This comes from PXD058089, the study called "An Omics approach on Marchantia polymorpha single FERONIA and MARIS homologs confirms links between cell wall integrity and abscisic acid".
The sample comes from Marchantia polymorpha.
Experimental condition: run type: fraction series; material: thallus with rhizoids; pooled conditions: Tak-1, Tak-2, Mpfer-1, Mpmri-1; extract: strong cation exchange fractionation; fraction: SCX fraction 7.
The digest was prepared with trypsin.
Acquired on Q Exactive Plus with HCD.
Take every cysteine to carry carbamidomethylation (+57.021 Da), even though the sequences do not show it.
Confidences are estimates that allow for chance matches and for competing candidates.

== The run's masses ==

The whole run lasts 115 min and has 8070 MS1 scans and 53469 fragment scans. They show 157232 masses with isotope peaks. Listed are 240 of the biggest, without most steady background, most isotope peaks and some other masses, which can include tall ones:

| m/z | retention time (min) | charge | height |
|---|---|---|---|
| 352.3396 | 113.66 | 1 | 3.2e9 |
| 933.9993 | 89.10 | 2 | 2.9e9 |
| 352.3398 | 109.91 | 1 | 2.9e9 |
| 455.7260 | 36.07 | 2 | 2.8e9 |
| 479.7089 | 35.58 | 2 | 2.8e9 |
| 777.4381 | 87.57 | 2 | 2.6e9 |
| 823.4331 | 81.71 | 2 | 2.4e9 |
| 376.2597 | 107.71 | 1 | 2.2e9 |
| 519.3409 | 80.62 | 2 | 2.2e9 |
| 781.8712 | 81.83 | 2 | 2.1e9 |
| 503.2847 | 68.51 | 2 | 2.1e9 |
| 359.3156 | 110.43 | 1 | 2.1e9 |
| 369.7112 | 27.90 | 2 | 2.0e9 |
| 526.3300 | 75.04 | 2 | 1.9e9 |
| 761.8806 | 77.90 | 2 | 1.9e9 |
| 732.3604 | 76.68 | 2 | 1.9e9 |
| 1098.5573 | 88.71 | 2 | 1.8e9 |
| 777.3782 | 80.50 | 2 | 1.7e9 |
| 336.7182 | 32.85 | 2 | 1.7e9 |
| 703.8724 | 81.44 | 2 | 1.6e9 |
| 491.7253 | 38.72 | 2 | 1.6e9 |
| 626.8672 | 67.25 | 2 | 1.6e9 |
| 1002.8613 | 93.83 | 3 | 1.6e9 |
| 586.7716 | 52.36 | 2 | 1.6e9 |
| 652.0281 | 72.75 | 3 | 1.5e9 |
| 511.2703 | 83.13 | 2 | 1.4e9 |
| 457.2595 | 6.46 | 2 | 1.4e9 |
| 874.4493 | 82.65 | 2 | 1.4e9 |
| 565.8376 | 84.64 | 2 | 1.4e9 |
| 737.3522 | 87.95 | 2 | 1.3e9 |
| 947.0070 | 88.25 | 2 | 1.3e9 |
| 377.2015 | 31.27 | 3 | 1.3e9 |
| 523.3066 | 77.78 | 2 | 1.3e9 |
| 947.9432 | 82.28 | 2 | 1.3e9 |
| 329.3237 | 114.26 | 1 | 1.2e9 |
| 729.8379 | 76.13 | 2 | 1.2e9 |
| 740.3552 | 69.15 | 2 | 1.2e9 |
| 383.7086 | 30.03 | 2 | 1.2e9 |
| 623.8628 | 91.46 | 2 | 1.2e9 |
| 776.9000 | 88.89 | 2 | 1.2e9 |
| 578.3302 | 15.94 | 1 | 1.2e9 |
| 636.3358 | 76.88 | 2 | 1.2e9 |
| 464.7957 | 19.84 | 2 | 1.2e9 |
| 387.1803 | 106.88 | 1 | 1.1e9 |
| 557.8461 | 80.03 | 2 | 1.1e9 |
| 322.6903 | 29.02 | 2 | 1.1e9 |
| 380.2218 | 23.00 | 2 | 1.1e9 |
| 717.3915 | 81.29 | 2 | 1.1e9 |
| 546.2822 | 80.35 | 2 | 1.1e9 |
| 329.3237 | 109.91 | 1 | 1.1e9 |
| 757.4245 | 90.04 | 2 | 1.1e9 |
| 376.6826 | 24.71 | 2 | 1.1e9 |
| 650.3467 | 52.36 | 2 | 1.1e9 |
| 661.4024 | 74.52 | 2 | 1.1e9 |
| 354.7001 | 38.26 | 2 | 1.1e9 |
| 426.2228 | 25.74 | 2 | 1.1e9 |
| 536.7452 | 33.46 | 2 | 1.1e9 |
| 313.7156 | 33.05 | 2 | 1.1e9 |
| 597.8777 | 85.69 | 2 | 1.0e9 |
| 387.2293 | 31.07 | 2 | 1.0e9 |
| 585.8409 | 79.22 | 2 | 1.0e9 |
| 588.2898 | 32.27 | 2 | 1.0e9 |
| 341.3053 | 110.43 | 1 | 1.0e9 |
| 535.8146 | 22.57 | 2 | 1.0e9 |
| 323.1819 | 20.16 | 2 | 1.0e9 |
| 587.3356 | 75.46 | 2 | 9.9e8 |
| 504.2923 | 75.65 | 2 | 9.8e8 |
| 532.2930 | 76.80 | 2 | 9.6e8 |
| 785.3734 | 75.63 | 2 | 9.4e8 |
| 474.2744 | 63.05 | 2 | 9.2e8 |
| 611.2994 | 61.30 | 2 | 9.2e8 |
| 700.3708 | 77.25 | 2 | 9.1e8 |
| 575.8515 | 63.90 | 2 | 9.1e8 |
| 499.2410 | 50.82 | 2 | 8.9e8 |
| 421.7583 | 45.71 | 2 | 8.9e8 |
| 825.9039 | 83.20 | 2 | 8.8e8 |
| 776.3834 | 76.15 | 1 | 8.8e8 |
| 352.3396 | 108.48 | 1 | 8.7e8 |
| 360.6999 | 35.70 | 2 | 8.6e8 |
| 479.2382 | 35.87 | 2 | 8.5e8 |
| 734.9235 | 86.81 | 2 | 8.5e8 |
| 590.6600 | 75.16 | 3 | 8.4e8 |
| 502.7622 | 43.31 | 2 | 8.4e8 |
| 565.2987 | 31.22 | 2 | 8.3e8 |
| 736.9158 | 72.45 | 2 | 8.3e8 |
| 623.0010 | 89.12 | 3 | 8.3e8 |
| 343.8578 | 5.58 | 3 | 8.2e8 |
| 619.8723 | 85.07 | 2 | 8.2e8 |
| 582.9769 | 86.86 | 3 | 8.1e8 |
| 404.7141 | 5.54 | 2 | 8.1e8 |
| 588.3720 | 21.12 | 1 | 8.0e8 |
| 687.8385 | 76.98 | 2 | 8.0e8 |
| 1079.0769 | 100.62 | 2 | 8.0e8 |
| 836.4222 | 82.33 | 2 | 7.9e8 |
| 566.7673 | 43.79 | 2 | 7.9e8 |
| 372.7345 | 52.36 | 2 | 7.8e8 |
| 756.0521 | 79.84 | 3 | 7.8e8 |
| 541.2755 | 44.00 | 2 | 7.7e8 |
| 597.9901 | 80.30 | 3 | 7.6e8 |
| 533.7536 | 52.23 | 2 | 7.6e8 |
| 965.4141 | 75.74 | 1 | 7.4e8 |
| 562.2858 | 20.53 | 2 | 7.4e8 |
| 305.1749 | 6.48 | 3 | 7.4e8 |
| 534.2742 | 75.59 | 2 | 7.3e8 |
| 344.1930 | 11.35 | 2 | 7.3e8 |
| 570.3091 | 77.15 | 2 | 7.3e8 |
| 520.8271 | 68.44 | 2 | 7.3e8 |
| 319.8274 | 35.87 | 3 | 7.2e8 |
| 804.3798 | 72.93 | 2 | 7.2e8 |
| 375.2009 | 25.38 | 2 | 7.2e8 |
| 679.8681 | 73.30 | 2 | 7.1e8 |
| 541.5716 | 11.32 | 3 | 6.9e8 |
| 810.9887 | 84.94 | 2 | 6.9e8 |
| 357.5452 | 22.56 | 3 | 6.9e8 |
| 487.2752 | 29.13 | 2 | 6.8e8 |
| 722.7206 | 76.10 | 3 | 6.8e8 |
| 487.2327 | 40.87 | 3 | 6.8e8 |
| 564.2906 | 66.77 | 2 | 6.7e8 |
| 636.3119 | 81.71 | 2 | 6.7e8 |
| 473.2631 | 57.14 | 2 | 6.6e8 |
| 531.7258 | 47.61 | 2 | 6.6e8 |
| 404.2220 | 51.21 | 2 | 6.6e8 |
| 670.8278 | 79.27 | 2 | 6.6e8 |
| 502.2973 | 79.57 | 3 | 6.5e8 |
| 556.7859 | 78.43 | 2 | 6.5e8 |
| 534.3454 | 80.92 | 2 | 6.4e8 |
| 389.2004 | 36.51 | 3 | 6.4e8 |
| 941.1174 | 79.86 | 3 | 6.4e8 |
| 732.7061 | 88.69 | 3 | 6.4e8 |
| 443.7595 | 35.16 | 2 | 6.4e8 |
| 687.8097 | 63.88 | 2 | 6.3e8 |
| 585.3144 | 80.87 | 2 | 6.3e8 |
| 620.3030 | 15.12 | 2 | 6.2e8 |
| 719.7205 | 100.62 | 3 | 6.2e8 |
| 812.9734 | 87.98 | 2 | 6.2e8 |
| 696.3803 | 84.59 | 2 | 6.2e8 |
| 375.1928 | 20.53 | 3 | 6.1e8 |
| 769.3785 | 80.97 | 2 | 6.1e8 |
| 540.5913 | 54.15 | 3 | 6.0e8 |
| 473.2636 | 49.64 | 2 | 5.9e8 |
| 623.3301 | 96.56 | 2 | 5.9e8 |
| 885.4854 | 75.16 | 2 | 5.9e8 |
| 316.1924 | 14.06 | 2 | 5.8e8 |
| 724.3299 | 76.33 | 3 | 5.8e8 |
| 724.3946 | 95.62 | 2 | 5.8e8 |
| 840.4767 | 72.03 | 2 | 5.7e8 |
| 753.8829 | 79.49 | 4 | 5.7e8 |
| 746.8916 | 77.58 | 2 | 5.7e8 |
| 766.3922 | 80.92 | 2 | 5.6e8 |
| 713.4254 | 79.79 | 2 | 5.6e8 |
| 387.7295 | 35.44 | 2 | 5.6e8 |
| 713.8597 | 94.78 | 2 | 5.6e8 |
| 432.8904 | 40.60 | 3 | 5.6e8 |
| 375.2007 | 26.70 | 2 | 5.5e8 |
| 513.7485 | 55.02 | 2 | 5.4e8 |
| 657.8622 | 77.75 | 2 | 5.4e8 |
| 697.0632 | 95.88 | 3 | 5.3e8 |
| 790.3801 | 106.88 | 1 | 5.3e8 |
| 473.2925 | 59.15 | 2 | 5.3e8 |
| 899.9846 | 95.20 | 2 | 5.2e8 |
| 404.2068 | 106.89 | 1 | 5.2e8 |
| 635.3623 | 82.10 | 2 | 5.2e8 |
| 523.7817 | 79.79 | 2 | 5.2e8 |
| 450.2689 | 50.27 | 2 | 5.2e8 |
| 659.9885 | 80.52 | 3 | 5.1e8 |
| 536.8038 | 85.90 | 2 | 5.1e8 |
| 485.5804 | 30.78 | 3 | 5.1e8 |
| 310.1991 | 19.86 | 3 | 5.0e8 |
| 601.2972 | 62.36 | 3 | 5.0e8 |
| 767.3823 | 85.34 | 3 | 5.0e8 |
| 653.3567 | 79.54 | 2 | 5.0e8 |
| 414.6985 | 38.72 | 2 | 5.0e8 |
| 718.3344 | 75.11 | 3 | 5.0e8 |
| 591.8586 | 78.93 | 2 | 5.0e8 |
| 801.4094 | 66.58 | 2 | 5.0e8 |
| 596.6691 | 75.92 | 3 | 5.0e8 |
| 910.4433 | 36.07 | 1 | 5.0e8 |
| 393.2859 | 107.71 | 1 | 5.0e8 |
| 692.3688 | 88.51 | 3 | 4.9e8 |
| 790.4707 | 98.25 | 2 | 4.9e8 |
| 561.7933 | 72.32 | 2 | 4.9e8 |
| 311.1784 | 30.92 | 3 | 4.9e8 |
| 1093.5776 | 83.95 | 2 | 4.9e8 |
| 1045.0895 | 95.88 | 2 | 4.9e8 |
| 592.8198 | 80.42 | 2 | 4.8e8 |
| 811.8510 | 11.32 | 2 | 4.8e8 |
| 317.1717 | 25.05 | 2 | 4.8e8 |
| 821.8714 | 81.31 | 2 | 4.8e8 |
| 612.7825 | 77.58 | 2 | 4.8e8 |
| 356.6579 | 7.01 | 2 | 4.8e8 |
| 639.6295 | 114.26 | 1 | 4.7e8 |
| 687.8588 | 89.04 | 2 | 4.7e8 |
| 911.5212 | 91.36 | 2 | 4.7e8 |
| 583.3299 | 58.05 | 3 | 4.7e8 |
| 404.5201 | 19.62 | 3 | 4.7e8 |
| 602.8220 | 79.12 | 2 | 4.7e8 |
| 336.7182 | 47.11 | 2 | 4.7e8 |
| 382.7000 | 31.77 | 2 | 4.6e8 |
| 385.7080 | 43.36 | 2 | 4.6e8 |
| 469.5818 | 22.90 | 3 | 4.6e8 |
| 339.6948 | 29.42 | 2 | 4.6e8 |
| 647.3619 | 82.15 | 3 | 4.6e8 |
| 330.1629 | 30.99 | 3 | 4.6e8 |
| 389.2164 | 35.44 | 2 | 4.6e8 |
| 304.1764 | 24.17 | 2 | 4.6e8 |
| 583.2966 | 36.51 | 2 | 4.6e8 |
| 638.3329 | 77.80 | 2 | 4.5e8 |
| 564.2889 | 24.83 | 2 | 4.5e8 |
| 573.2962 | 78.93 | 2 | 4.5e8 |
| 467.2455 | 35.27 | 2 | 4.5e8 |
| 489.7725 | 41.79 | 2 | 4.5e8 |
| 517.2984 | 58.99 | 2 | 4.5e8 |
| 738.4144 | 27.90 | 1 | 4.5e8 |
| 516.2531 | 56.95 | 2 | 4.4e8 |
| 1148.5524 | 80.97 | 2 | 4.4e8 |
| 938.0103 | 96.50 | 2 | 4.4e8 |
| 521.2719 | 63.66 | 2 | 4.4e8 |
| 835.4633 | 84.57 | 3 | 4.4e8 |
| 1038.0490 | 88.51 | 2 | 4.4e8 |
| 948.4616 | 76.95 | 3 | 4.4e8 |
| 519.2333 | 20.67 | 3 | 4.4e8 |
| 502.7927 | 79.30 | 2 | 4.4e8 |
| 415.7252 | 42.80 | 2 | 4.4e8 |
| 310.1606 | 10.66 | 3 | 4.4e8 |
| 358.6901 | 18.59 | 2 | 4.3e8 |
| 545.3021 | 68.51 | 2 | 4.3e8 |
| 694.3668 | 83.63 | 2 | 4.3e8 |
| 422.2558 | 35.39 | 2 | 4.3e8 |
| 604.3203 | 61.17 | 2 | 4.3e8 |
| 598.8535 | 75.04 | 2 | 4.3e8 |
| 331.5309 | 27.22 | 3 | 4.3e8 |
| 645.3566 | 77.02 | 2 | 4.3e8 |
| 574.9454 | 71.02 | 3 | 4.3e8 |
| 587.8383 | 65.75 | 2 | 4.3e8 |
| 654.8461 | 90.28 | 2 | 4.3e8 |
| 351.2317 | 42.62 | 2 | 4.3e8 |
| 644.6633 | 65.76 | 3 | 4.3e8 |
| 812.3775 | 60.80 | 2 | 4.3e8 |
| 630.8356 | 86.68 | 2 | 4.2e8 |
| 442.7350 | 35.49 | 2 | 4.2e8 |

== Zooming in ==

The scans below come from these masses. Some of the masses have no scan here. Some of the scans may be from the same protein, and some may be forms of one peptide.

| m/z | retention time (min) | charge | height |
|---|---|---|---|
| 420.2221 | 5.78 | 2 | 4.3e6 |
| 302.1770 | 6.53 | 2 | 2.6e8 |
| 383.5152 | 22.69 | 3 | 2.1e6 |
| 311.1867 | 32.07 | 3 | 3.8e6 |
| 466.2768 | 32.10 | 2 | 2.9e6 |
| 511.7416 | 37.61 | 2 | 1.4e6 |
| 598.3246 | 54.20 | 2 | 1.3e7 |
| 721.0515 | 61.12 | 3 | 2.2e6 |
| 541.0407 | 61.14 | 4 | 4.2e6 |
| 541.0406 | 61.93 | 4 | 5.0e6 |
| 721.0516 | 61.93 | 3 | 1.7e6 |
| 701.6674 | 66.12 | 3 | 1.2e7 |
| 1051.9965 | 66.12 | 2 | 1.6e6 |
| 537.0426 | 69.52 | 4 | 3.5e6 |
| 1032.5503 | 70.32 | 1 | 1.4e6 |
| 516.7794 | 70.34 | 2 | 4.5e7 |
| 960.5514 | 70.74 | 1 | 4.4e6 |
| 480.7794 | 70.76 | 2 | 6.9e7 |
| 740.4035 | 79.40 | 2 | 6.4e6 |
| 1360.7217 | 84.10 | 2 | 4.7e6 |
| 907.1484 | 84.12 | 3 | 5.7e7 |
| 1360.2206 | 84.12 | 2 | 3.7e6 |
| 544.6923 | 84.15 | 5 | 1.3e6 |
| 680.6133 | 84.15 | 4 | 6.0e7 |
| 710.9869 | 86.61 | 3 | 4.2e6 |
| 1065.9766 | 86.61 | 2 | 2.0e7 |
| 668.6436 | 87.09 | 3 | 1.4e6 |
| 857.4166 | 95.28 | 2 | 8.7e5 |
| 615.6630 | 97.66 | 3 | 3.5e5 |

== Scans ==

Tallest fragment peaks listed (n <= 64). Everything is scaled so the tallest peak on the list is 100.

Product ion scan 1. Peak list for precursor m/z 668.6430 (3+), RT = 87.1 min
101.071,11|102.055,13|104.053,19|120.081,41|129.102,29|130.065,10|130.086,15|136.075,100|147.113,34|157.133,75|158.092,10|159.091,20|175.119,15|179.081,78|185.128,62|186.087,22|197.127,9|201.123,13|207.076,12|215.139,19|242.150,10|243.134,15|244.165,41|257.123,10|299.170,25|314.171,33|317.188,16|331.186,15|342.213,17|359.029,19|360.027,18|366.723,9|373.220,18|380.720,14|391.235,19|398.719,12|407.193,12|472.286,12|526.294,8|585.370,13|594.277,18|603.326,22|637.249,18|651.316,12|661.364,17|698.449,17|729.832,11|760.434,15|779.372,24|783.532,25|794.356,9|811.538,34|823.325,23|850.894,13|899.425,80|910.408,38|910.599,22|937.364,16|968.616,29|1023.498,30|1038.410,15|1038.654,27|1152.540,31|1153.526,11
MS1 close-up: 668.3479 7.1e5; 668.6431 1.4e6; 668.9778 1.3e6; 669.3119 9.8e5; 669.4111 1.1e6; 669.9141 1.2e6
Fragment matches: none made
Likeliest peptide: unassigned

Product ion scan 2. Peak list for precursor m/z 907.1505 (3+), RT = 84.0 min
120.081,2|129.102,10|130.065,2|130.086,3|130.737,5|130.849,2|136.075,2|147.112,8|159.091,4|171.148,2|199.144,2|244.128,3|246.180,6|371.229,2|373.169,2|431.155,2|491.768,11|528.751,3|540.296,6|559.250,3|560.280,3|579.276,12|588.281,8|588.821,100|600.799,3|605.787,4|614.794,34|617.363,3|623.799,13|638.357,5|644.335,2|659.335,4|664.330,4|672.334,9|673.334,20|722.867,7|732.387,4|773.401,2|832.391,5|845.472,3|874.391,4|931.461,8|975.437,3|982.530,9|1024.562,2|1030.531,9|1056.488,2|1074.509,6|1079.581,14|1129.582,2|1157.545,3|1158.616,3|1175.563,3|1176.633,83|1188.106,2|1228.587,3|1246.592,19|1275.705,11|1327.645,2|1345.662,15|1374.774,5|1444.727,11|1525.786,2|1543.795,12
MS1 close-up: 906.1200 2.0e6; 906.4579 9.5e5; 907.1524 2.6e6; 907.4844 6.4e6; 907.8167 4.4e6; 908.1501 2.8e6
Fragment matches: {"147.112": "y1", "246.180": "y2", "617.363": "y6", "732.387": "y7", "845.472": "y8", "982.530": "y9", "491.768": "y9(2+)", "1079.581": "y10", "540.296": "y10(2+)", "1176.633": "y11", "588.821": "y11(2+)", "1275.705": "y12", "638.357": "y12(2+)", "1374.774": "y13", "1024.562": "y20(2+)", "244.128": "b2", "373.169": "b3", "559.250": "b4", "672.334": "b5", "874.391": "b7", "975.437": "b8", "1074.509": "b9", "1175.563": "b10", "588.281": "b10(2+)", "1246.592": "b11", "623.799": "b11(2+)", "1345.662": "b12", "673.334": "b12(2+)", "1444.727": "b13", "722.867": "b13(2+)", "1543.795": "b14", "1188.106": "b22(2+)", "129.102": "y1-H2O", "130.086": "y1-NH3", "1158.616": "y11-H2O", "1056.488": "b9-H2O", "528.751": "b9-H2O(2+)", "1157.545": "b10-H2O", "579.276": "b10-H2O(2+)", "1228.587": "b11-H2O", "614.794": "b11-H2O(2+)", "1327.645": "b12-H2O", "664.330": "b12-H2O(2+)", "1525.786": "b14-H2O", "644.335": "a5", "171.148": "internal VV-CO", "199.144": "internal VV", "371.229": "internal VTAV", "431.155": "internal DEW", "560.280": "internal PPHID", "159.091": "immonium W"}
Likeliest peptide: KDEWISDTVTAVVVPPHIDSANVVK
Chance of being right: 99%
Protein: alanine--glyoxylate transaminase (Mp_1g21010, A0AAF6ASH8)

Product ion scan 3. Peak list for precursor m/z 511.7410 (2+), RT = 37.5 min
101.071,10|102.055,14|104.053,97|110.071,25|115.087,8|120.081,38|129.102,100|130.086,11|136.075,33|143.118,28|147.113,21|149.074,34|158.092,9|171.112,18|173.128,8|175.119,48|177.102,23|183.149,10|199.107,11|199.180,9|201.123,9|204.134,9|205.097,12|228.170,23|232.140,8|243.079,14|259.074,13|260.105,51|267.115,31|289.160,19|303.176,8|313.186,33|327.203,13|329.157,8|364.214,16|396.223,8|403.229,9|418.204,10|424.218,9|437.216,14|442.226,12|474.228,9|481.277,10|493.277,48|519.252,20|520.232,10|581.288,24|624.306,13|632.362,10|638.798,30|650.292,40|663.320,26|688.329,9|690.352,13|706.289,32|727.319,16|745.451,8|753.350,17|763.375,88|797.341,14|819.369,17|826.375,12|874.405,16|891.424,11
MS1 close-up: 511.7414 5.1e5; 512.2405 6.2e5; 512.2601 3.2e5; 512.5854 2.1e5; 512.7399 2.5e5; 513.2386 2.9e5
Fragment matches: {"175.119": "y1", "289.160": "y2", "418.204": "y3", "519.252": "y4", "650.292": "y5", "763.375": "y6", "891.424": "y7", "260.105": "b2", "158.092": "y1-NH3", "874.405": "y7-NH3", "437.216": "y7-H2O(2+)", "243.079": "b2-NH3", "101.071": "immonium Q", "102.055": "immonium E", "104.053": "immonium M"}
Likeliest peptide: MQLMTENR
Chance of being right: 99%
Protein: CBS domain-containing protein (AXG93_4751s1240, A0A176VE52)

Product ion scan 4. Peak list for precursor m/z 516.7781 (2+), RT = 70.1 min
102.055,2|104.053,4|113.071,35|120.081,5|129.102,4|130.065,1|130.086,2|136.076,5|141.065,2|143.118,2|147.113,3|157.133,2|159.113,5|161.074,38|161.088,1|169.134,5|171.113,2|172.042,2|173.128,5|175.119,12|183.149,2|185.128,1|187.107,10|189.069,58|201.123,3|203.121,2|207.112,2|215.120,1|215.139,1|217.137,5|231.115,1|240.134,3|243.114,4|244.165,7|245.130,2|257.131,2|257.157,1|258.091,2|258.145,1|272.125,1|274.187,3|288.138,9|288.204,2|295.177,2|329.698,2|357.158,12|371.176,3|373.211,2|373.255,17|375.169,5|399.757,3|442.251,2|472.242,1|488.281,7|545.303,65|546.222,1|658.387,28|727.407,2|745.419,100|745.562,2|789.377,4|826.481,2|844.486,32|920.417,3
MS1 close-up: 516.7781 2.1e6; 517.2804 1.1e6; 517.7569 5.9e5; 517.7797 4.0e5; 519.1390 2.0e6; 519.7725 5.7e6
Fragment matches: {"175.119": "y1", "274.187": "y2", "373.255": "y3", "488.281": "y4", "545.303": "y5", "658.387": "y6", "329.698": "y6(2+)", "745.419": "y7", "373.211": "y7(2+)", "844.486": "y8", "189.069": "b2", "288.138": "b3", "375.169": "b4", "257.157": "y2-NH3", "727.407": "y7-H2O", "826.481": "y8-H2O", "357.158": "b4-H2O", "161.074": "a2", "143.118": "internal IG-CO", "159.113": "internal VS-CO", "171.113": "internal IG", "173.128": "internal SI-CO", "187.107": "internal VS", "201.123": "internal SI", "203.121": "internal MV-CO", "231.115": "internal MV", "240.134": "internal SIG-H2O", "258.145": "internal SIG", "272.125": "internal GDV", "104.053": "immonium M"}
Likeliest peptide: GMVSIGDVVR
Chance of being right: 99%
Protein: CBS domain-containing protein (AXG93_4751s1240, A0A176VE52)

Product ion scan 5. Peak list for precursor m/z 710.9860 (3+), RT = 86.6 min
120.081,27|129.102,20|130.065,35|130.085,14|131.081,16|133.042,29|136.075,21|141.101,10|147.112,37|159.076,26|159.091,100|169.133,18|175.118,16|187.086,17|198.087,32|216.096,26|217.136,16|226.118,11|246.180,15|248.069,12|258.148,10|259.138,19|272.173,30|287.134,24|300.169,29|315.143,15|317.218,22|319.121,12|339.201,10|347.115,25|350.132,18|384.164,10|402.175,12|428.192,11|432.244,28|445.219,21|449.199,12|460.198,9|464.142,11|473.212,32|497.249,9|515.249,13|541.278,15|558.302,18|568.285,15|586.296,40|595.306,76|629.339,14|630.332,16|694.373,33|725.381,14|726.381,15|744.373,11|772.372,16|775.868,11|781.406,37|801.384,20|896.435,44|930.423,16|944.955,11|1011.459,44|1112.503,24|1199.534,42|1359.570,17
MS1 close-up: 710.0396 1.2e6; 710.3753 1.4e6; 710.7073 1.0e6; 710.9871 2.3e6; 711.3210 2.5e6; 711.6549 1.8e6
Fragment matches: {"147.112": "y1", "246.180": "y2", "317.218": "y3", "432.244": "y4", "595.306": "y5", "694.373": "y6", "781.406": "y7", "896.435": "y8", "1011.459": "y9", "1112.503": "y10", "1199.534": "y11", "1359.570": "y12", "159.076": "b2", "216.096": "b3", "287.134": "b4", "473.212": "b5", "586.296": "b6", "772.372": "b7", "129.102": "y1-H2O", "130.085": "y1-NH3", "198.087": "b3-H2O", "568.285": "b6-H2O", "131.081": "a2", "259.138": "a4", "445.219": "a5", "558.302": "a6", "248.069": "internal CS", "272.173": "internal WL-CO", "300.169": "internal WL", "315.143": "internal GAW", "319.121": "internal WC-CO", "347.115": "internal WC", "350.132": "internal YDA", "402.175": "internal SGAW", "449.199": "internal VYDA", "460.198": "internal LWC", "464.142": "internal CSTD", "133.042": "immonium C(cam)", "136.075": "immonium Y", "159.091": "immonium W"}
Likeliest peptide: ASGAWLWCSTDDSVYDAVK
Chance of being right: 99%
Protein: CBS domain-containing protein (AXG93_4751s1240, A0A176VE52)

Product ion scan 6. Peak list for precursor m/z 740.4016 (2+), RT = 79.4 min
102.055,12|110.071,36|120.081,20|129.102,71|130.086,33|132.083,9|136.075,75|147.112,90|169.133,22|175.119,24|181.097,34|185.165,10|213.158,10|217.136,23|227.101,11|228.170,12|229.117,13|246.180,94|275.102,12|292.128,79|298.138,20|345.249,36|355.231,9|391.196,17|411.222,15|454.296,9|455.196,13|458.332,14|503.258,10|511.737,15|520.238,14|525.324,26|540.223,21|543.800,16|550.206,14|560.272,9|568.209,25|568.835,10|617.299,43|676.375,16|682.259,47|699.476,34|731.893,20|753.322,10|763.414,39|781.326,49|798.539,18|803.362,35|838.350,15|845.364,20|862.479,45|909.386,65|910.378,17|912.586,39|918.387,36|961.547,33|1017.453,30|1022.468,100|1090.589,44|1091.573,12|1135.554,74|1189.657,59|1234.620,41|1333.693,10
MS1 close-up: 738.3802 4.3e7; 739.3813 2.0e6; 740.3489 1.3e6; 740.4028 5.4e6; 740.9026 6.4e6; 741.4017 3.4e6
Fragment matches: {"147.112": "y1", "246.180": "y2", "345.249": "y3", "458.332": "y4", "699.476": "y7", "798.539": "y8", "912.586": "y9", "525.324": "y10(2+)", "682.259": "b6", "781.326": "b7", "838.350": "b8", "909.386": "b9", "455.196": "b9(2+)", "1022.468": "b10", "511.737": "b10(2+)", "1135.554": "b11", "1234.620": "b12", "1333.693": "b13", "129.102": "y1-H2O", "130.086": "y1-NH3", "228.170": "y2-H2O", "676.375": "y13-NH3(2+)", "550.206": "b5-H2O", "731.893": "precursor-NH3(2+)", "185.165": "internal LV-CO", "213.158": "internal LV", "355.231": "internal GALL", "110.071": "immonium H"}
Likeliest peptide: (-17.03)-QMTSHNVGALLVVK
Chance of being right: 99%
Protein: CBS domain-containing protein (AXG93_4751s1240, A0A176VE52)

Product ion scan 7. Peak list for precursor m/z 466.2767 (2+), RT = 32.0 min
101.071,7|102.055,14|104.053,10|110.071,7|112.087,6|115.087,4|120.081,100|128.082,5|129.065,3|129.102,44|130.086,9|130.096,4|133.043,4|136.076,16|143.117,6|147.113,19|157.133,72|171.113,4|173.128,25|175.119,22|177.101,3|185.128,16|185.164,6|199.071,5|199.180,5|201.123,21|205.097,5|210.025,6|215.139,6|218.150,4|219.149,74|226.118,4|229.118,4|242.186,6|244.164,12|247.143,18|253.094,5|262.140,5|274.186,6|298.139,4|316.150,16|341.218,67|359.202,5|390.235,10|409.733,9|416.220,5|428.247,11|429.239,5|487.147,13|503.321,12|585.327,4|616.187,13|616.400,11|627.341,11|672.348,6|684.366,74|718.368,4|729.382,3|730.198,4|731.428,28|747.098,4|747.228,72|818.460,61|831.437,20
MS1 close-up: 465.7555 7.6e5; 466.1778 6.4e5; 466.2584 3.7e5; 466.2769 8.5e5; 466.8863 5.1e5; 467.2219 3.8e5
Fragment matches: {"147.113": "y1", "262.140": "y2", "390.235": "y3", "503.321": "y4", "616.400": "y5", "731.428": "y6", "818.460": "y7", "409.733": "y7(2+)", "201.123": "b2", "316.150": "b3", "429.239": "b4", "129.102": "y1-H2O", "130.086": "y1-NH3", "298.139": "b3-H2O", "173.128": "a2"}
Likeliest peptide: ISDILKDK
Chance of being right: 99%
Protein: CBS domain-containing protein (AXG93_4751s1240, A0A176VE52)

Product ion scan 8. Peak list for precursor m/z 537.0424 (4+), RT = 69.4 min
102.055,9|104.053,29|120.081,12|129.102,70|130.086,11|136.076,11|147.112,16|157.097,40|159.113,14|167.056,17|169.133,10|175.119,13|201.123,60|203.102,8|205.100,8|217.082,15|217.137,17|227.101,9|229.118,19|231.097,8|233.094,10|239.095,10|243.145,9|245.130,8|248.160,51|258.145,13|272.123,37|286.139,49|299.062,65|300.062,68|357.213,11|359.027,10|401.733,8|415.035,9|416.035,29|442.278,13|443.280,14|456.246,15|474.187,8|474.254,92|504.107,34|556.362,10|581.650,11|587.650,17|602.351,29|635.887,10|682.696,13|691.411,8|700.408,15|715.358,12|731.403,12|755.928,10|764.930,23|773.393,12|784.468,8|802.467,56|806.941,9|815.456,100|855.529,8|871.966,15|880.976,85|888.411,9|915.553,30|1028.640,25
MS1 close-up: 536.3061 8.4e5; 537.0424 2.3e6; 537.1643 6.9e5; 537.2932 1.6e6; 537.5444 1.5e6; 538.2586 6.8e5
Fragment matches: {"147.112": "y1", "248.160": "y2", "474.254": "y4", "602.351": "y5", "802.467": "y7", "401.733": "y7(2+)", "915.553": "y8", "1028.640": "y9", "635.887": "y11(2+)", "700.408": "y12(2+)", "764.930": "y13(2+)", "815.456": "y14(2+)", "880.976": "y15(2+)", "587.650": "y15(3+)", "682.696": "y18(3+)", "157.097": "b2", "272.123": "b3", "130.086": "y1-NH3", "456.246": "y4-H2O", "229.118": "y4-NH3(2+)", "691.411": "y12-H2O(2+)", "755.928": "y13-H2O(2+)", "806.941": "y14-NH3(2+)", "871.966": "y15-H2O(2+)", "129.102": "a2", "201.123": "internal TV", "203.102": "internal TE-CO", "205.100": "internal MT-CO", "217.137": "internal IM-CO", "227.101": "internal PE", "231.097": "internal TE", "233.094": "internal MT", "243.145": "internal NK", "245.130": "internal IM", "286.139": "internal GDI", "102.055": "immonium E", "104.053": "immonium M"}
Likeliest peptide: VGDIMTEENKLITVKPETK
Chance of being right: 99%
Protein: CBS domain-containing protein (AXG93_4751s1240, A0A176VE52)

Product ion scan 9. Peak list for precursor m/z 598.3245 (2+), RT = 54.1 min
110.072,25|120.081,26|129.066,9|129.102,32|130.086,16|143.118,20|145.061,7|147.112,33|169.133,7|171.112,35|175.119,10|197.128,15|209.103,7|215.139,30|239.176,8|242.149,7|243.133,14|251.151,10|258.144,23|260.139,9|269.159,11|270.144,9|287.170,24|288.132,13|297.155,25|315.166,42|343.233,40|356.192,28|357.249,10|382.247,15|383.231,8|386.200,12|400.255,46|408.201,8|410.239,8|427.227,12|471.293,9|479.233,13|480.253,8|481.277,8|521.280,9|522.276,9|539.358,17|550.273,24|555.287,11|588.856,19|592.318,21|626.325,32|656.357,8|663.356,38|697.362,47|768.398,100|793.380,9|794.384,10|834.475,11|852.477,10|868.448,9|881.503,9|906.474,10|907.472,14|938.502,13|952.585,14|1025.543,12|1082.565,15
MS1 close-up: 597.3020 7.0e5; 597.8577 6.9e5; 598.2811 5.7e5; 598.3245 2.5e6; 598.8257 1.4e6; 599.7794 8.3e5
Fragment matches: {"356.192": "y3", "427.227": "y4", "555.287": "y5", "626.325": "y6", "697.362": "y7", "768.398": "y8", "938.502": "y10", "1025.543": "y11", "1082.565": "y12", "171.112": "b2", "258.144": "b3", "315.166": "b4", "297.155": "b4-H2O", "410.239": "b5-H2O", "481.277": "b6-H2O", "480.253": "b11-H2O(2+)", "143.118": "a2", "287.170": "a4", "242.149": "internal GIA", "408.201": "internal AQAH", "110.072": "immonium H"}
Likeliest peptide: LGSGIAAAQAHLS
Chance of being right: 99%
Protein: alanine--glyoxylate transaminase (Mp_1g21010, A0AAF6ASH8)

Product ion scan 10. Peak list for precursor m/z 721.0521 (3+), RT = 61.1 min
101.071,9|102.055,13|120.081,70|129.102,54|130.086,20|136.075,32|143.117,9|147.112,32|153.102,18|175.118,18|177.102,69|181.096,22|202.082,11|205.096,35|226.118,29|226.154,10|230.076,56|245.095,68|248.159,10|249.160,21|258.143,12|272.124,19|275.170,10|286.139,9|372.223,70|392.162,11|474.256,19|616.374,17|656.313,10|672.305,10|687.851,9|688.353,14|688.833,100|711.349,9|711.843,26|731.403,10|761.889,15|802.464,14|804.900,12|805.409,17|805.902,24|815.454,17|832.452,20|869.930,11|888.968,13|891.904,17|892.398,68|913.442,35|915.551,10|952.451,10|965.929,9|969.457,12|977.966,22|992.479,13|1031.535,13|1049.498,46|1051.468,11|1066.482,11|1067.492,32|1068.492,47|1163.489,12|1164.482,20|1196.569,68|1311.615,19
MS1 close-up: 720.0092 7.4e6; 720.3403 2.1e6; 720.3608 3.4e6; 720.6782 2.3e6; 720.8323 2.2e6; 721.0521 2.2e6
Against scan 8, the neutral mass is about 15.99 Da heavier. Recurring here: that scan's b3, y1, y2, y4, y7, y8 and y14(2+). Shifted by that mass, divided by the ion's charge: that scan's y15(2+) to 888.968.
Fragment matches: {"147.112": "y1", "248.159": "y2", "474.256": "y4", "802.464": "y7", "915.551": "y8", "815.454": "y14(2+)", "888.968": "y15(2+)", "1031.535": "y18(2+)", "272.124": "b3", "130.086": "y1-NH3", "129.102": "a2", "102.055": "immonium E"}
Likeliest peptide: VGDIM(+15.99)TEENKLITVKPETK
Chance of being right: 90%
Protein: CBS domain-containing protein (AXG93_4751s1240, A0A176VE52)

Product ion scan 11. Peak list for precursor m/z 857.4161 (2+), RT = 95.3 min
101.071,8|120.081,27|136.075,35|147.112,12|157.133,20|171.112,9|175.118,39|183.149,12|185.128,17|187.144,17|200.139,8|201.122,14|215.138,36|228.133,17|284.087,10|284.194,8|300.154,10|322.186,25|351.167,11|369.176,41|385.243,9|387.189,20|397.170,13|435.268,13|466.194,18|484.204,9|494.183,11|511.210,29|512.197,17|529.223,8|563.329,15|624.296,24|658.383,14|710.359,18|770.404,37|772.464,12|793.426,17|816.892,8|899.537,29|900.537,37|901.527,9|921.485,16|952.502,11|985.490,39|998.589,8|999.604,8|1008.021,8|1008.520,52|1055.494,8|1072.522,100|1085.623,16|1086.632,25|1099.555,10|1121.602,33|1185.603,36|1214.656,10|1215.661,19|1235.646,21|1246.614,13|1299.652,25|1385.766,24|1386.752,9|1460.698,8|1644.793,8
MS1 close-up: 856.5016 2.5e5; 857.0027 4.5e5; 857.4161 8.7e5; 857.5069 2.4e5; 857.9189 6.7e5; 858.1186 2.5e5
Fragment matches: {"175.118": "y1", "322.186": "y2", "435.268": "y3", "563.329": "y4", "710.359": "y5", "985.490": "y7", "1072.522": "y8", "1185.603": "y9", "1299.652": "y10", "529.223": "b5", "921.485": "y7-CH4SO", "1008.520": "y8-CH4SO", "1055.494": "y8-NH3", "1121.602": "y9-CH4SO", "1235.646": "y10-CH4SO", "284.087": "b3-H2O", "397.170": "b4-H2O", "511.210": "b5-H2O", "512.197": "b5-NH3", "624.296": "b6-H2O", "101.071": "immonium Q", "120.081": "immonium F"}
Likeliest peptide: EN(+0.98)GLNLSQFM(+15.99)QLFR
Chance of being right: 98%
Protein: Bifunctional inhibitor/plant lipid transfer protein/seed storage helical domain-containing protein (Mp_7g02530, A0AAF6BVE8)

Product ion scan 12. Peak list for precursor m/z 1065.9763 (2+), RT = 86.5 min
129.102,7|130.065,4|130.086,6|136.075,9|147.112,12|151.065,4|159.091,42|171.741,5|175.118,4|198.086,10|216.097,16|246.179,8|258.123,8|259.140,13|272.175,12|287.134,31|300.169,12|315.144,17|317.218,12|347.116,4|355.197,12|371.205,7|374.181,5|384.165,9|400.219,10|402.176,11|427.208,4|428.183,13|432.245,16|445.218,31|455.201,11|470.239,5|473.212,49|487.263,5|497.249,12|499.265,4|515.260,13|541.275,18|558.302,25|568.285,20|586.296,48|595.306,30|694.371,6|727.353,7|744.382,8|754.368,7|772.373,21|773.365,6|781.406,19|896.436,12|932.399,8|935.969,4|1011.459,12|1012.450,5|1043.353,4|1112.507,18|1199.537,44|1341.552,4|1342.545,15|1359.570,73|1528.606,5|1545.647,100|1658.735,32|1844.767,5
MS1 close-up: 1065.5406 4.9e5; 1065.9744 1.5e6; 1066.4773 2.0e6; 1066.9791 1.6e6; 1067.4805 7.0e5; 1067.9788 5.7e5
The same neutral mass as scan 5, at another charge and at about the same time. Shared peaks include that scan's y5, y6, y7, y8, y9, y10, y11 and y12.
Fragment matches: {"147.112": "y1", "246.179": "y2", "317.218": "y3", "432.245": "y4", "595.306": "y5", "694.371": "y6", "781.406": "y7", "896.436": "y8", "1011.459": "y9", "1112.507": "y10", "1199.537": "y11", "1359.570": "y12", "1545.647": "y13", "1658.735": "y14", "216.097": "b3", "287.134": "b4", "473.212": "b5", "586.296": "b6", "772.373": "b7", "932.399": "b8", "129.102": "y1-H2O", "130.086": "y1-NH3", "1341.552": "y12-H2O", "1342.545": "y12-NH3", "198.086": "b3-H2O", "455.201": "b5-H2O", "568.285": "b6-H2O", "754.368": "b7-H2O", "259.140": "a4", "445.218": "a5", "558.302": "a6", "744.382": "a7", "258.123": "internal AW", "272.175": "internal WL-CO", "300.169": "internal WL", "315.144": "internal GAW", "347.116": "internal WC", "371.205": "internal AWL", "402.176": "internal SGAW", "136.075": "immonium Y", "159.091": "immonium W"}
Likeliest peptide: ASGAWLWCSTDDSVYDAVK
Chance of being right: 99%
Protein: CBS domain-containing protein (AXG93_4751s1240, A0A176VE52)

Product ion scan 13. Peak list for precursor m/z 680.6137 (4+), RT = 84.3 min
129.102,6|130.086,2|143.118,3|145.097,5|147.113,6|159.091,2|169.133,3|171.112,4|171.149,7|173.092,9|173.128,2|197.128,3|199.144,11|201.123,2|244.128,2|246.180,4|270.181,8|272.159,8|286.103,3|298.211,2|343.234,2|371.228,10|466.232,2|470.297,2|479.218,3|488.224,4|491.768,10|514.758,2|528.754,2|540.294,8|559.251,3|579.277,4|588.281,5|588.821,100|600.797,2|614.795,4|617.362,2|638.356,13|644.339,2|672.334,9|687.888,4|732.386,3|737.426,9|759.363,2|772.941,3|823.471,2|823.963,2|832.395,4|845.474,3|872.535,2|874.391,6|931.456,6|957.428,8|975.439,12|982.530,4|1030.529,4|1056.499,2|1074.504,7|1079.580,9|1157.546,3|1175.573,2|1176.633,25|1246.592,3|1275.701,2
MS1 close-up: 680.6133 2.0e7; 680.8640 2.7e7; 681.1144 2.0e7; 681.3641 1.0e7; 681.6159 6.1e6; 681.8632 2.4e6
The same neutral mass as scan 2, in a different charge state and at about the same time. Shared peaks include scan 2's y9, y9(2+), y10, y10(2+), y11, y11(2+), y12 and y12(2+).
Fragment matches: {"147.113": "y1", "246.180": "y2", "173.128": "y3(2+)", "617.362": "y6", "732.386": "y7", "845.474": "y8", "982.530": "y9", "491.768": "y9(2+)", "1079.580": "y10", "540.294": "y10(2+)", "1176.633": "y11", "588.821": "y11(2+)", "1275.701": "y12", "638.356": "y12(2+)", "687.888": "y13(2+)", "737.426": "y14(2+)", "772.941": "y15(2+)", "823.471": "y16(2+)", "244.128": "b2", "559.251": "b4", "672.334": "b5", "759.363": "b6", "874.391": "b7", "975.439": "b8", "488.224": "b8(2+)", "1074.504": "b9", "588.281": "b10(2+)", "1246.592": "b11", "129.102": "y1-H2O", "130.086": "y1-NH3", "957.428": "b8-H2O", "479.218": "b8-H2O(2+)", "1056.499": "b9-H2O", "528.754": "b9-H2O(2+)", "1157.546": "b10-H2O", "579.277": "b10-H2O(2+)", "614.795": "b11-H2O(2+)", "644.339": "a5", "143.118": "internal AV-CO", "145.097": "internal TA-CO", "169.133": "internal VP-CO", "171.112": "internal AV", "171.149": "internal VV-CO", "173.092": "internal TA", "197.128": "internal VP", "199.144": "internal VV", "201.123": "internal IS", "270.181": "internal AVV", "272.159": "internal VTA", "298.211": "internal VVV", "371.228": "internal VTAV", "159.091": "immonium W"}
Likeliest peptide: KDEWISDTVTAVVVPPHIDSANVVK
Chance of being right: 99%
Protein: alanine--glyoxylate transaminase (Mp_1g21010, A0AAF6ASH8)

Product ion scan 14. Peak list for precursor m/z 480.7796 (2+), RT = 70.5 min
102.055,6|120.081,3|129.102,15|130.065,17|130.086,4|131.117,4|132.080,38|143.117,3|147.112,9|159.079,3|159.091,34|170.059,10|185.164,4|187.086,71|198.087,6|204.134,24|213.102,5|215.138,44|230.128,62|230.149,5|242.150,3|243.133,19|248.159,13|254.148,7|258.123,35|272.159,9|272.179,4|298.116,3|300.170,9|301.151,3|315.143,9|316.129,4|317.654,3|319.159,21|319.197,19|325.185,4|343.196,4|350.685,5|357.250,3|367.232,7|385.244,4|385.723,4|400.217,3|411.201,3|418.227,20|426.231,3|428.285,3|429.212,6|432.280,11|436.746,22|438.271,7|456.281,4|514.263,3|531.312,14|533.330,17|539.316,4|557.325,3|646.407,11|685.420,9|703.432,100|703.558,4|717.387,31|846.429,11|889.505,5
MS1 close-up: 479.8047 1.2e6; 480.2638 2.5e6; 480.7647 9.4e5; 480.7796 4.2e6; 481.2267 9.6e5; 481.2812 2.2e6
Fragment matches: {"147.112": "y1", "248.159": "y2", "319.197": "y3", "432.280": "y4", "533.330": "y5", "646.407": "y6", "703.432": "y7", "889.505": "y8", "258.123": "b2", "315.143": "b3", "129.102": "y1-H2O", "130.086": "y1-NH3", "230.149": "y2-H2O", "685.420": "y7-H2O", "436.746": "y8-NH3(2+)", "230.128": "a2", "215.138": "internal LT", "254.148": "internal GLT-H2O", "272.159": "internal GLT", "385.244": "internal GLTI", "159.091": "immonium W"}
Likeliest peptide: AWGLTIATK
Chance of being right: 99%
Protein: alanine--glyoxylate transaminase (Mp_1g21010, A0AAF6ASH8)
Probable co-eluting peptide: IEWLVDGK, charge 2, m/z 480.26; its peaks: y2 204.134, b2 243.133, y3 319.159, y4 418.227, b3 429.212, y5 531.312, y6 717.387, y7 846.429

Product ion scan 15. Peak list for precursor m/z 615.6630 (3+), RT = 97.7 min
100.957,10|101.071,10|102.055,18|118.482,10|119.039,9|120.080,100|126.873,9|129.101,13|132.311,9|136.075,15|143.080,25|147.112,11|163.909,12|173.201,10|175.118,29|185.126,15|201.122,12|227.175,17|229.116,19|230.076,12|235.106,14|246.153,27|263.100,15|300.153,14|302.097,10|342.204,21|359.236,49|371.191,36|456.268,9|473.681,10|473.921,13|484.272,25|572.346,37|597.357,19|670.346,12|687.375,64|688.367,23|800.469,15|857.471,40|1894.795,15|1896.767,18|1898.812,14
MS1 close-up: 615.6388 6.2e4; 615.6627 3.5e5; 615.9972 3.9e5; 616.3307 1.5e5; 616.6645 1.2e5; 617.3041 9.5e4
Fragment matches: {"175.118": "y1", "246.153": "y2", "359.236": "y3", "572.346": "y5", "687.375": "y6", "800.469": "y7", "857.471": "y8", "143.080": "b2", "371.191": "b4", "484.272": "b5", "597.357": "b6", "342.204": "y3-NH3", "670.346": "y6-NH3", "185.126": "internal AL", "201.122": "internal LD-CO", "227.175": "internal LI", "229.116": "internal LD", "230.076": "internal DN", "235.106": "internal FD-CO", "263.100": "internal FD", "300.153": "internal ALD", "302.097": "internal DEG", "102.055": "immonium E", "120.080": "immonium F"}
Likeliest peptide: AALDLIFDEGLDNVIAR
Chance of being right: 99%
Protein: alanine--glyoxylate transaminase (Mp_1g21010, A0AAF6ASH8)

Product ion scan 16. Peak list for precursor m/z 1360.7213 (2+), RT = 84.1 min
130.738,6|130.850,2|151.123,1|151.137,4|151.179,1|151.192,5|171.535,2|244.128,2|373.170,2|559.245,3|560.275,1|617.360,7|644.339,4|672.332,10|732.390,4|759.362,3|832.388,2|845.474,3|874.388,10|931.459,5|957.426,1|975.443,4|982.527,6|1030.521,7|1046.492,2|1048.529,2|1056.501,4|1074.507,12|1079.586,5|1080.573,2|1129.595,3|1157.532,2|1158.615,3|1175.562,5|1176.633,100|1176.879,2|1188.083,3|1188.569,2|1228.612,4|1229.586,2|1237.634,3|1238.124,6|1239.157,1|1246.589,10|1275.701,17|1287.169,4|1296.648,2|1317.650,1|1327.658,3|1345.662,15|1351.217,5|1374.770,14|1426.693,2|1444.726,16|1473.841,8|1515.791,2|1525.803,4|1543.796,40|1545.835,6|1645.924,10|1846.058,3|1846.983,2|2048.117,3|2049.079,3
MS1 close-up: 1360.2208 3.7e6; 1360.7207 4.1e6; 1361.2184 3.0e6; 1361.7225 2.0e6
Fragment matches: {"617.360": "y6", "732.390": "y7", "845.474": "y8", "982.527": "y9", "1079.586": "y10", "1176.633": "y11", "1275.701": "y12", "1374.770": "y13", "1473.841": "y14", "1645.924": "y16", "1846.058": "y18", "2048.117": "y20", "244.128": "b2", "373.170": "b3", "559.245": "b4", "672.332": "b5", "759.362": "b6", "874.388": "b7", "975.443": "b8", "1074.507": "b9", "1175.562": "b10", "1246.589": "b11", "1345.662": "b12", "1444.726": "b13", "1543.796": "b14", "1188.083": "b22(2+)", "1237.634": "b23(2+)", "1287.169": "b24(2+)", "1158.615": "y11-H2O", "957.426": "b8-H2O", "1056.501": "b9-H2O", "1157.532": "b10-H2O", "1327.658": "b12-H2O", "1525.803": "b14-H2O", "1228.612": "b23-H2O(2+)", "644.339": "a5", "1515.791": "a14", "1351.217": "precursor-H2O(2+)"}
Likeliest peptide: KDEWISDTVTAVVVPPHIDSANVVK as its M+1 isotope
Chance of being right: 99%
Protein: alanine--glyoxylate transaminase (Mp_1g21010, A0AAF6ASH8)

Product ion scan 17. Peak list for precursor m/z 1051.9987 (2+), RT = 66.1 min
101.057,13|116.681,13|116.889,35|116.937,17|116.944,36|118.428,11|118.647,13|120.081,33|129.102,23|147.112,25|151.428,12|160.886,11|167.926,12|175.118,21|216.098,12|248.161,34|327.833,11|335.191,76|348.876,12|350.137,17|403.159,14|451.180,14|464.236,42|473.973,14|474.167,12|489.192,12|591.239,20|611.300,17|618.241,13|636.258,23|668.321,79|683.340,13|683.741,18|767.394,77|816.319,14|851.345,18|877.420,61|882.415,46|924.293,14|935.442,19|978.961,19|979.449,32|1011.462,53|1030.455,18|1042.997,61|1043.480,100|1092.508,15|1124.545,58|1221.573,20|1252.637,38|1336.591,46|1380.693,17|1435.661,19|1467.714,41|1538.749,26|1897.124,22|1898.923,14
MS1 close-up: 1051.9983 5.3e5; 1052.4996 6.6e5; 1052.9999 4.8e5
Fragment matches: {"147.112": "y1", "248.161": "y2", "335.191": "y3", "464.236": "y4", "611.300": "y5", "668.321": "y6", "767.394": "y7", "882.415": "y8", "1011.462": "y9", "1124.545": "y10", "1252.637": "y11", "1380.693": "y12", "1467.714": "y13", "1538.749": "y14", "877.420": "y16(2+)", "350.137": "b3", "451.180": "b4", "636.258": "b6", "851.345": "b8", "979.449": "b9", "1221.573": "b11", "1336.591": "b12", "1435.661": "b13", "978.961": "b18(2+)", "129.102": "y1-H2O", "618.241": "b6-H2O", "1042.997": "precursor-H2O(2+)", "1043.480": "precursor-NH3(2+)", "216.098": "internal TN", "120.081": "immonium F"}
Likeliest peptide: FSDTNASQKLEDVGFESTK
Chance of being right: 99%
Protein: CBS domain-containing protein (AXG93_4751s1240, A0A176VE52)

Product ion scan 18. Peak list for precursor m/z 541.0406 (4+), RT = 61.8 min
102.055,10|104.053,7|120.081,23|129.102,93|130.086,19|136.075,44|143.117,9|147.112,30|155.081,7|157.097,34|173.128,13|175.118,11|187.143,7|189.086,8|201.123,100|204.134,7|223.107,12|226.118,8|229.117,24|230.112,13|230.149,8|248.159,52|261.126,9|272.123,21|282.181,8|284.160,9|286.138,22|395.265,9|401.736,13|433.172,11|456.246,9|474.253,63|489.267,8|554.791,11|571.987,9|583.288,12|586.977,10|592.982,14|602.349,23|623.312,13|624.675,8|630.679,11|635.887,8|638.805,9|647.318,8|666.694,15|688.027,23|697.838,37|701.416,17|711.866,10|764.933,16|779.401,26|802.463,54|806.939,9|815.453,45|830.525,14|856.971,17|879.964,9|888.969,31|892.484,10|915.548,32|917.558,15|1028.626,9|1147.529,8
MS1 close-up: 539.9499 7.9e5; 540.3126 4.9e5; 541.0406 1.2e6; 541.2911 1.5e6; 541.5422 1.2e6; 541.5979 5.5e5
The same neutral mass as scan 10, in a different charge state. Shared peaks include that scan's b3, y1, y2, y4, y7, y8, y14(2+) and y15(2+).
Fragment matches: {"147.112": "y1", "248.159": "y2", "474.253": "y4", "602.349": "y5", "701.416": "y6", "802.463": "y7", "401.736": "y7(2+)", "915.548": "y8", "1028.626": "y9", "635.887": "y11(2+)", "764.933": "y13(2+)", "815.453": "y14(2+)", "888.969": "y15(2+)", "592.982": "y15(3+)", "630.679": "y16(3+)", "688.027": "y18(3+)", "157.097": "b2", "272.123": "b3", "130.086": "y1-NH3", "230.149": "y2-H2O", "456.246": "y4-H2O", "229.117": "y4-NH3(2+)", "806.939": "y14-NH3(2+)", "856.971": "y15-CH4SO(2+)", "879.964": "y15-H2O(2+)", "129.102": "a2", "173.128": "internal TV-CO", "201.123": "internal TV", "261.126": "internal IM(+15.99)", "286.138": "internal GDI", "433.172": "internal GDIM(+15.99)", "102.055": "immonium E", "104.053": "immonium M"}
Likeliest peptide: VGDIM(+15.99)TEENKLITVKPETK
Chance of being right: 99%
Protein: CBS domain-containing protein (AXG93_4751s1240, A0A176VE52)

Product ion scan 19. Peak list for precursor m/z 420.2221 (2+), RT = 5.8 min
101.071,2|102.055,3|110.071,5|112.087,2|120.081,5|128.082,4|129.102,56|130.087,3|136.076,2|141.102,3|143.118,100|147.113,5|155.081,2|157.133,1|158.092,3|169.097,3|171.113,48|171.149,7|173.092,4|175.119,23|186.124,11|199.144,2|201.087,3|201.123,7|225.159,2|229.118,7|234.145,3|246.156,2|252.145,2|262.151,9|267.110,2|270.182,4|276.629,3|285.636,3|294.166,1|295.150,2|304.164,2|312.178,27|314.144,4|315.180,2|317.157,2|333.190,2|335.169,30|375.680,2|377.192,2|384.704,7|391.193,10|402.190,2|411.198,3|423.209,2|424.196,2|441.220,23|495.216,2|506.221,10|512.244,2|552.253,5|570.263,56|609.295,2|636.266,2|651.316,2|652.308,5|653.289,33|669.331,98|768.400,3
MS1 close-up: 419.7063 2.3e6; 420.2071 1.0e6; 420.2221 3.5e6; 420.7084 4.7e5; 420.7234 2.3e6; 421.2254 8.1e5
Fragment matches: {"175.119": "y1", "312.178": "y2", "441.220": "y3", "570.263": "y4", "285.636": "y4(2+)", "669.331": "y5", "335.169": "y5(2+)", "768.400": "y6", "384.704": "y6(2+)", "171.113": "b2", "270.182": "b3", "158.092": "y1-NH3", "294.166": "y2-H2O", "295.150": "y2-NH3", "423.209": "y3-H2O", "424.196": "y3-NH3", "552.253": "y4-H2O", "276.629": "y4-H2O(2+)", "651.316": "y5-H2O", "652.308": "y5-NH3", "143.118": "a2", "171.149": "internal VV-CO", "199.144": "internal VV", "201.123": "internal VE-CO", "229.118": "internal VE", "267.110": "internal EH", "495.216": "internal VEEH", "102.055": "immonium E", "110.071": "immonium H", "112.087": "immonium R-NH3"}
Likeliest peptide: AVVEEHR
Chance of being right: 99%
Protein: CBS domain-containing protein (AXG93_4751s1240, A0A176VE52)
Probable co-eluting peptide: GKFDESR, charge 2, m/z 419.71; its peaks: b2 186.124, y2 262.151, b3 333.190, y3 391.193, y4 506.221, y5 653.289

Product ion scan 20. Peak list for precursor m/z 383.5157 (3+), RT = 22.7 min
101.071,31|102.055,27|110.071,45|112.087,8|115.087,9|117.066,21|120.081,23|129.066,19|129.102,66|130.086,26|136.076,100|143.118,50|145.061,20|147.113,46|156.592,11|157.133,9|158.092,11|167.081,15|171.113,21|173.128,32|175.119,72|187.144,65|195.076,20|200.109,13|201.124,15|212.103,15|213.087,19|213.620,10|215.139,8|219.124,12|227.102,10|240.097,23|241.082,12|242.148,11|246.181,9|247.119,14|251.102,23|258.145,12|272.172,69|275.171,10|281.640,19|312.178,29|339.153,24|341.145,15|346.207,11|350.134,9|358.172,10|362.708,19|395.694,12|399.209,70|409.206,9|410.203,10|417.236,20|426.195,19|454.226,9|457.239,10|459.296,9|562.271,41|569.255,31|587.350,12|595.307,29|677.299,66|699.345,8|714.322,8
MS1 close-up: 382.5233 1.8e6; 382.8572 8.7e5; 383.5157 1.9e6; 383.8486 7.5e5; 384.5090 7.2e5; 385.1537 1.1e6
Fragment matches: {"175.119": "y1", "312.178": "y2", "156.592": "y2(2+)", "399.209": "y3", "200.109": "y3(2+)", "562.271": "y4", "281.640": "y4(2+)", "677.299": "y5", "339.153": "y5(2+)", "395.694": "y6(2+)", "158.092": "y1-NH3", "240.097": "b2-H2O", "241.082": "b2-NH3", "341.145": "b3-H2O", "454.226": "b4-H2O", "569.255": "b5-H2O", "101.071": "a1", "187.144": "internal TI-CO", "215.139": "internal TI", "251.102": "internal YS", "102.055": "immonium E", "110.071": "immonium H", "112.087": "immonium R-NH3", "136.076": "immonium Y"}
Likeliest peptide: QETIDYSHR
Chance of being right: 99%
Protein: mRNA (guanine-N(7))-methyltransferase (AXG93_1356s1100, A0A176WR49)

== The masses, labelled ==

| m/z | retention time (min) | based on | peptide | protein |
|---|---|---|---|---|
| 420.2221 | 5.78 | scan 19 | AVVEEHR | CBS domain-containing protein (A0A176VE52) |
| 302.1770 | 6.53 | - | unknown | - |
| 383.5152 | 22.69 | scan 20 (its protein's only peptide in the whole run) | QETIDYSHR | mRNA (guanine-N(7))-methyltransferase (A0A176WR49) (rests on one peptide) |
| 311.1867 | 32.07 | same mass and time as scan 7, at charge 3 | ISDILKDK | CBS domain-containing protein (A0A176VE52) |
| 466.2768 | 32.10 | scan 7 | ISDILKDK | CBS domain-containing protein (A0A176VE52) |
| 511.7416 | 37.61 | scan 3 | MQLMTENR | CBS domain-containing protein (A0A176VE52) |
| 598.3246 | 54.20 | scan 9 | LGSGIAAAQAHLS | alanine--glyoxylate transaminase (A0AAF6ASH8) |
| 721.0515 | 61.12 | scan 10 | VGDIM(+15.99)TEENKLITVKPETK | CBS domain-containing protein (A0A176VE52) |
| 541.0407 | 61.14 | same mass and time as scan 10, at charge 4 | VGDIM(+15.99)TEENKLITVKPETK | CBS domain-containing protein (A0A176VE52) |
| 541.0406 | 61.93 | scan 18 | VGDIM(+15.99)TEENKLITVKPETK | CBS domain-containing protein (A0A176VE52) |
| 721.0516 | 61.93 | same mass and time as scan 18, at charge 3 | VGDIM(+15.99)TEENKLITVKPETK | CBS domain-containing protein (A0A176VE52) |
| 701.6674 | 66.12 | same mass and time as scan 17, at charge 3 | FSDTNASQKLEDVGFESTK | CBS domain-containing protein (A0A176VE52) |
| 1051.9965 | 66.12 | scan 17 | FSDTNASQKLEDVGFESTK | CBS domain-containing protein (A0A176VE52) |
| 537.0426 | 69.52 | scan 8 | VGDIMTEENKLITVKPETK | CBS domain-containing protein (A0A176VE52) |
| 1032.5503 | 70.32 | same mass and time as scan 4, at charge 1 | GMVSIGDVVR | CBS domain-containing protein (A0A176VE52) |
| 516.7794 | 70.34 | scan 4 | GMVSIGDVVR | CBS domain-containing protein (A0A176VE52) |
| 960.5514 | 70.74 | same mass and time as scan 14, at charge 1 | AWGLTIATK | alanine--glyoxylate transaminase (A0AAF6ASH8) |
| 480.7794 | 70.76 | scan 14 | AWGLTIATK | alanine--glyoxylate transaminase (A0AAF6ASH8) |
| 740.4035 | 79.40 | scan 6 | (-17.03)-QMTSHNVGALLVVK | CBS domain-containing protein (A0A176VE52) |
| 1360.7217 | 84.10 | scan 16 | KDEWISDTVTAVVVPPHIDSANVVK as its M+1 isotope | alanine--glyoxylate transaminase (A0AAF6ASH8) |
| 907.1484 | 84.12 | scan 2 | KDEWISDTVTAVVVPPHIDSANVVK | alanine--glyoxylate transaminase (A0AAF6ASH8) |
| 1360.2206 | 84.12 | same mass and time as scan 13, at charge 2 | KDEWISDTVTAVVVPPHIDSANVVK | alanine--glyoxylate transaminase (A0AAF6ASH8) |
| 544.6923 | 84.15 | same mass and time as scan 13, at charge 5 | KDEWISDTVTAVVVPPHIDSANVVK | alanine--glyoxylate transaminase (A0AAF6ASH8) |
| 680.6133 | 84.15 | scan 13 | KDEWISDTVTAVVVPPHIDSANVVK | alanine--glyoxylate transaminase (A0AAF6ASH8) |
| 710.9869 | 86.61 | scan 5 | ASGAWLWCSTDDSVYDAVK | CBS domain-containing protein (A0A176VE52) |
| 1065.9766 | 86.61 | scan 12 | ASGAWLWCSTDDSVYDAVK | CBS domain-containing protein (A0A176VE52) |
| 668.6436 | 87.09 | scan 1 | unknown | - |
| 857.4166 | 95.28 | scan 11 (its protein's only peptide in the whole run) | EN(+0.98)GLNLSQFM(+15.99)QLFR | Bifunctional inhibitor/plant lipid transfer protein/seed storage helical domain-containing protein (A0AAF6BVE8) (rests on one peptide) |
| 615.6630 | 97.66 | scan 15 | AALDLIFDEGLDNVIAR | alanine--glyoxylate transaminase (A0AAF6ASH8) |

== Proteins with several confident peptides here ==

- Scans 2, 9, 13, 14, 15 and 16: 4 peptides of alanine--glyoxylate transaminase (Mp_1g21010, A0AAF6ASH8). These scans cover residues 262-278, 292-325 and 380-392 of its 402 residues.
- Scans 3, 4, 5, 6, 7, 8, 10, 12, 17, 18 and 19: 8 peptides of CBS domain-containing protein (AXG93_4751s1240, A0A176VE52). These scans cover residues 30-56, 60-92, 124-142, 147-154 and 168-184 of its 198 residues.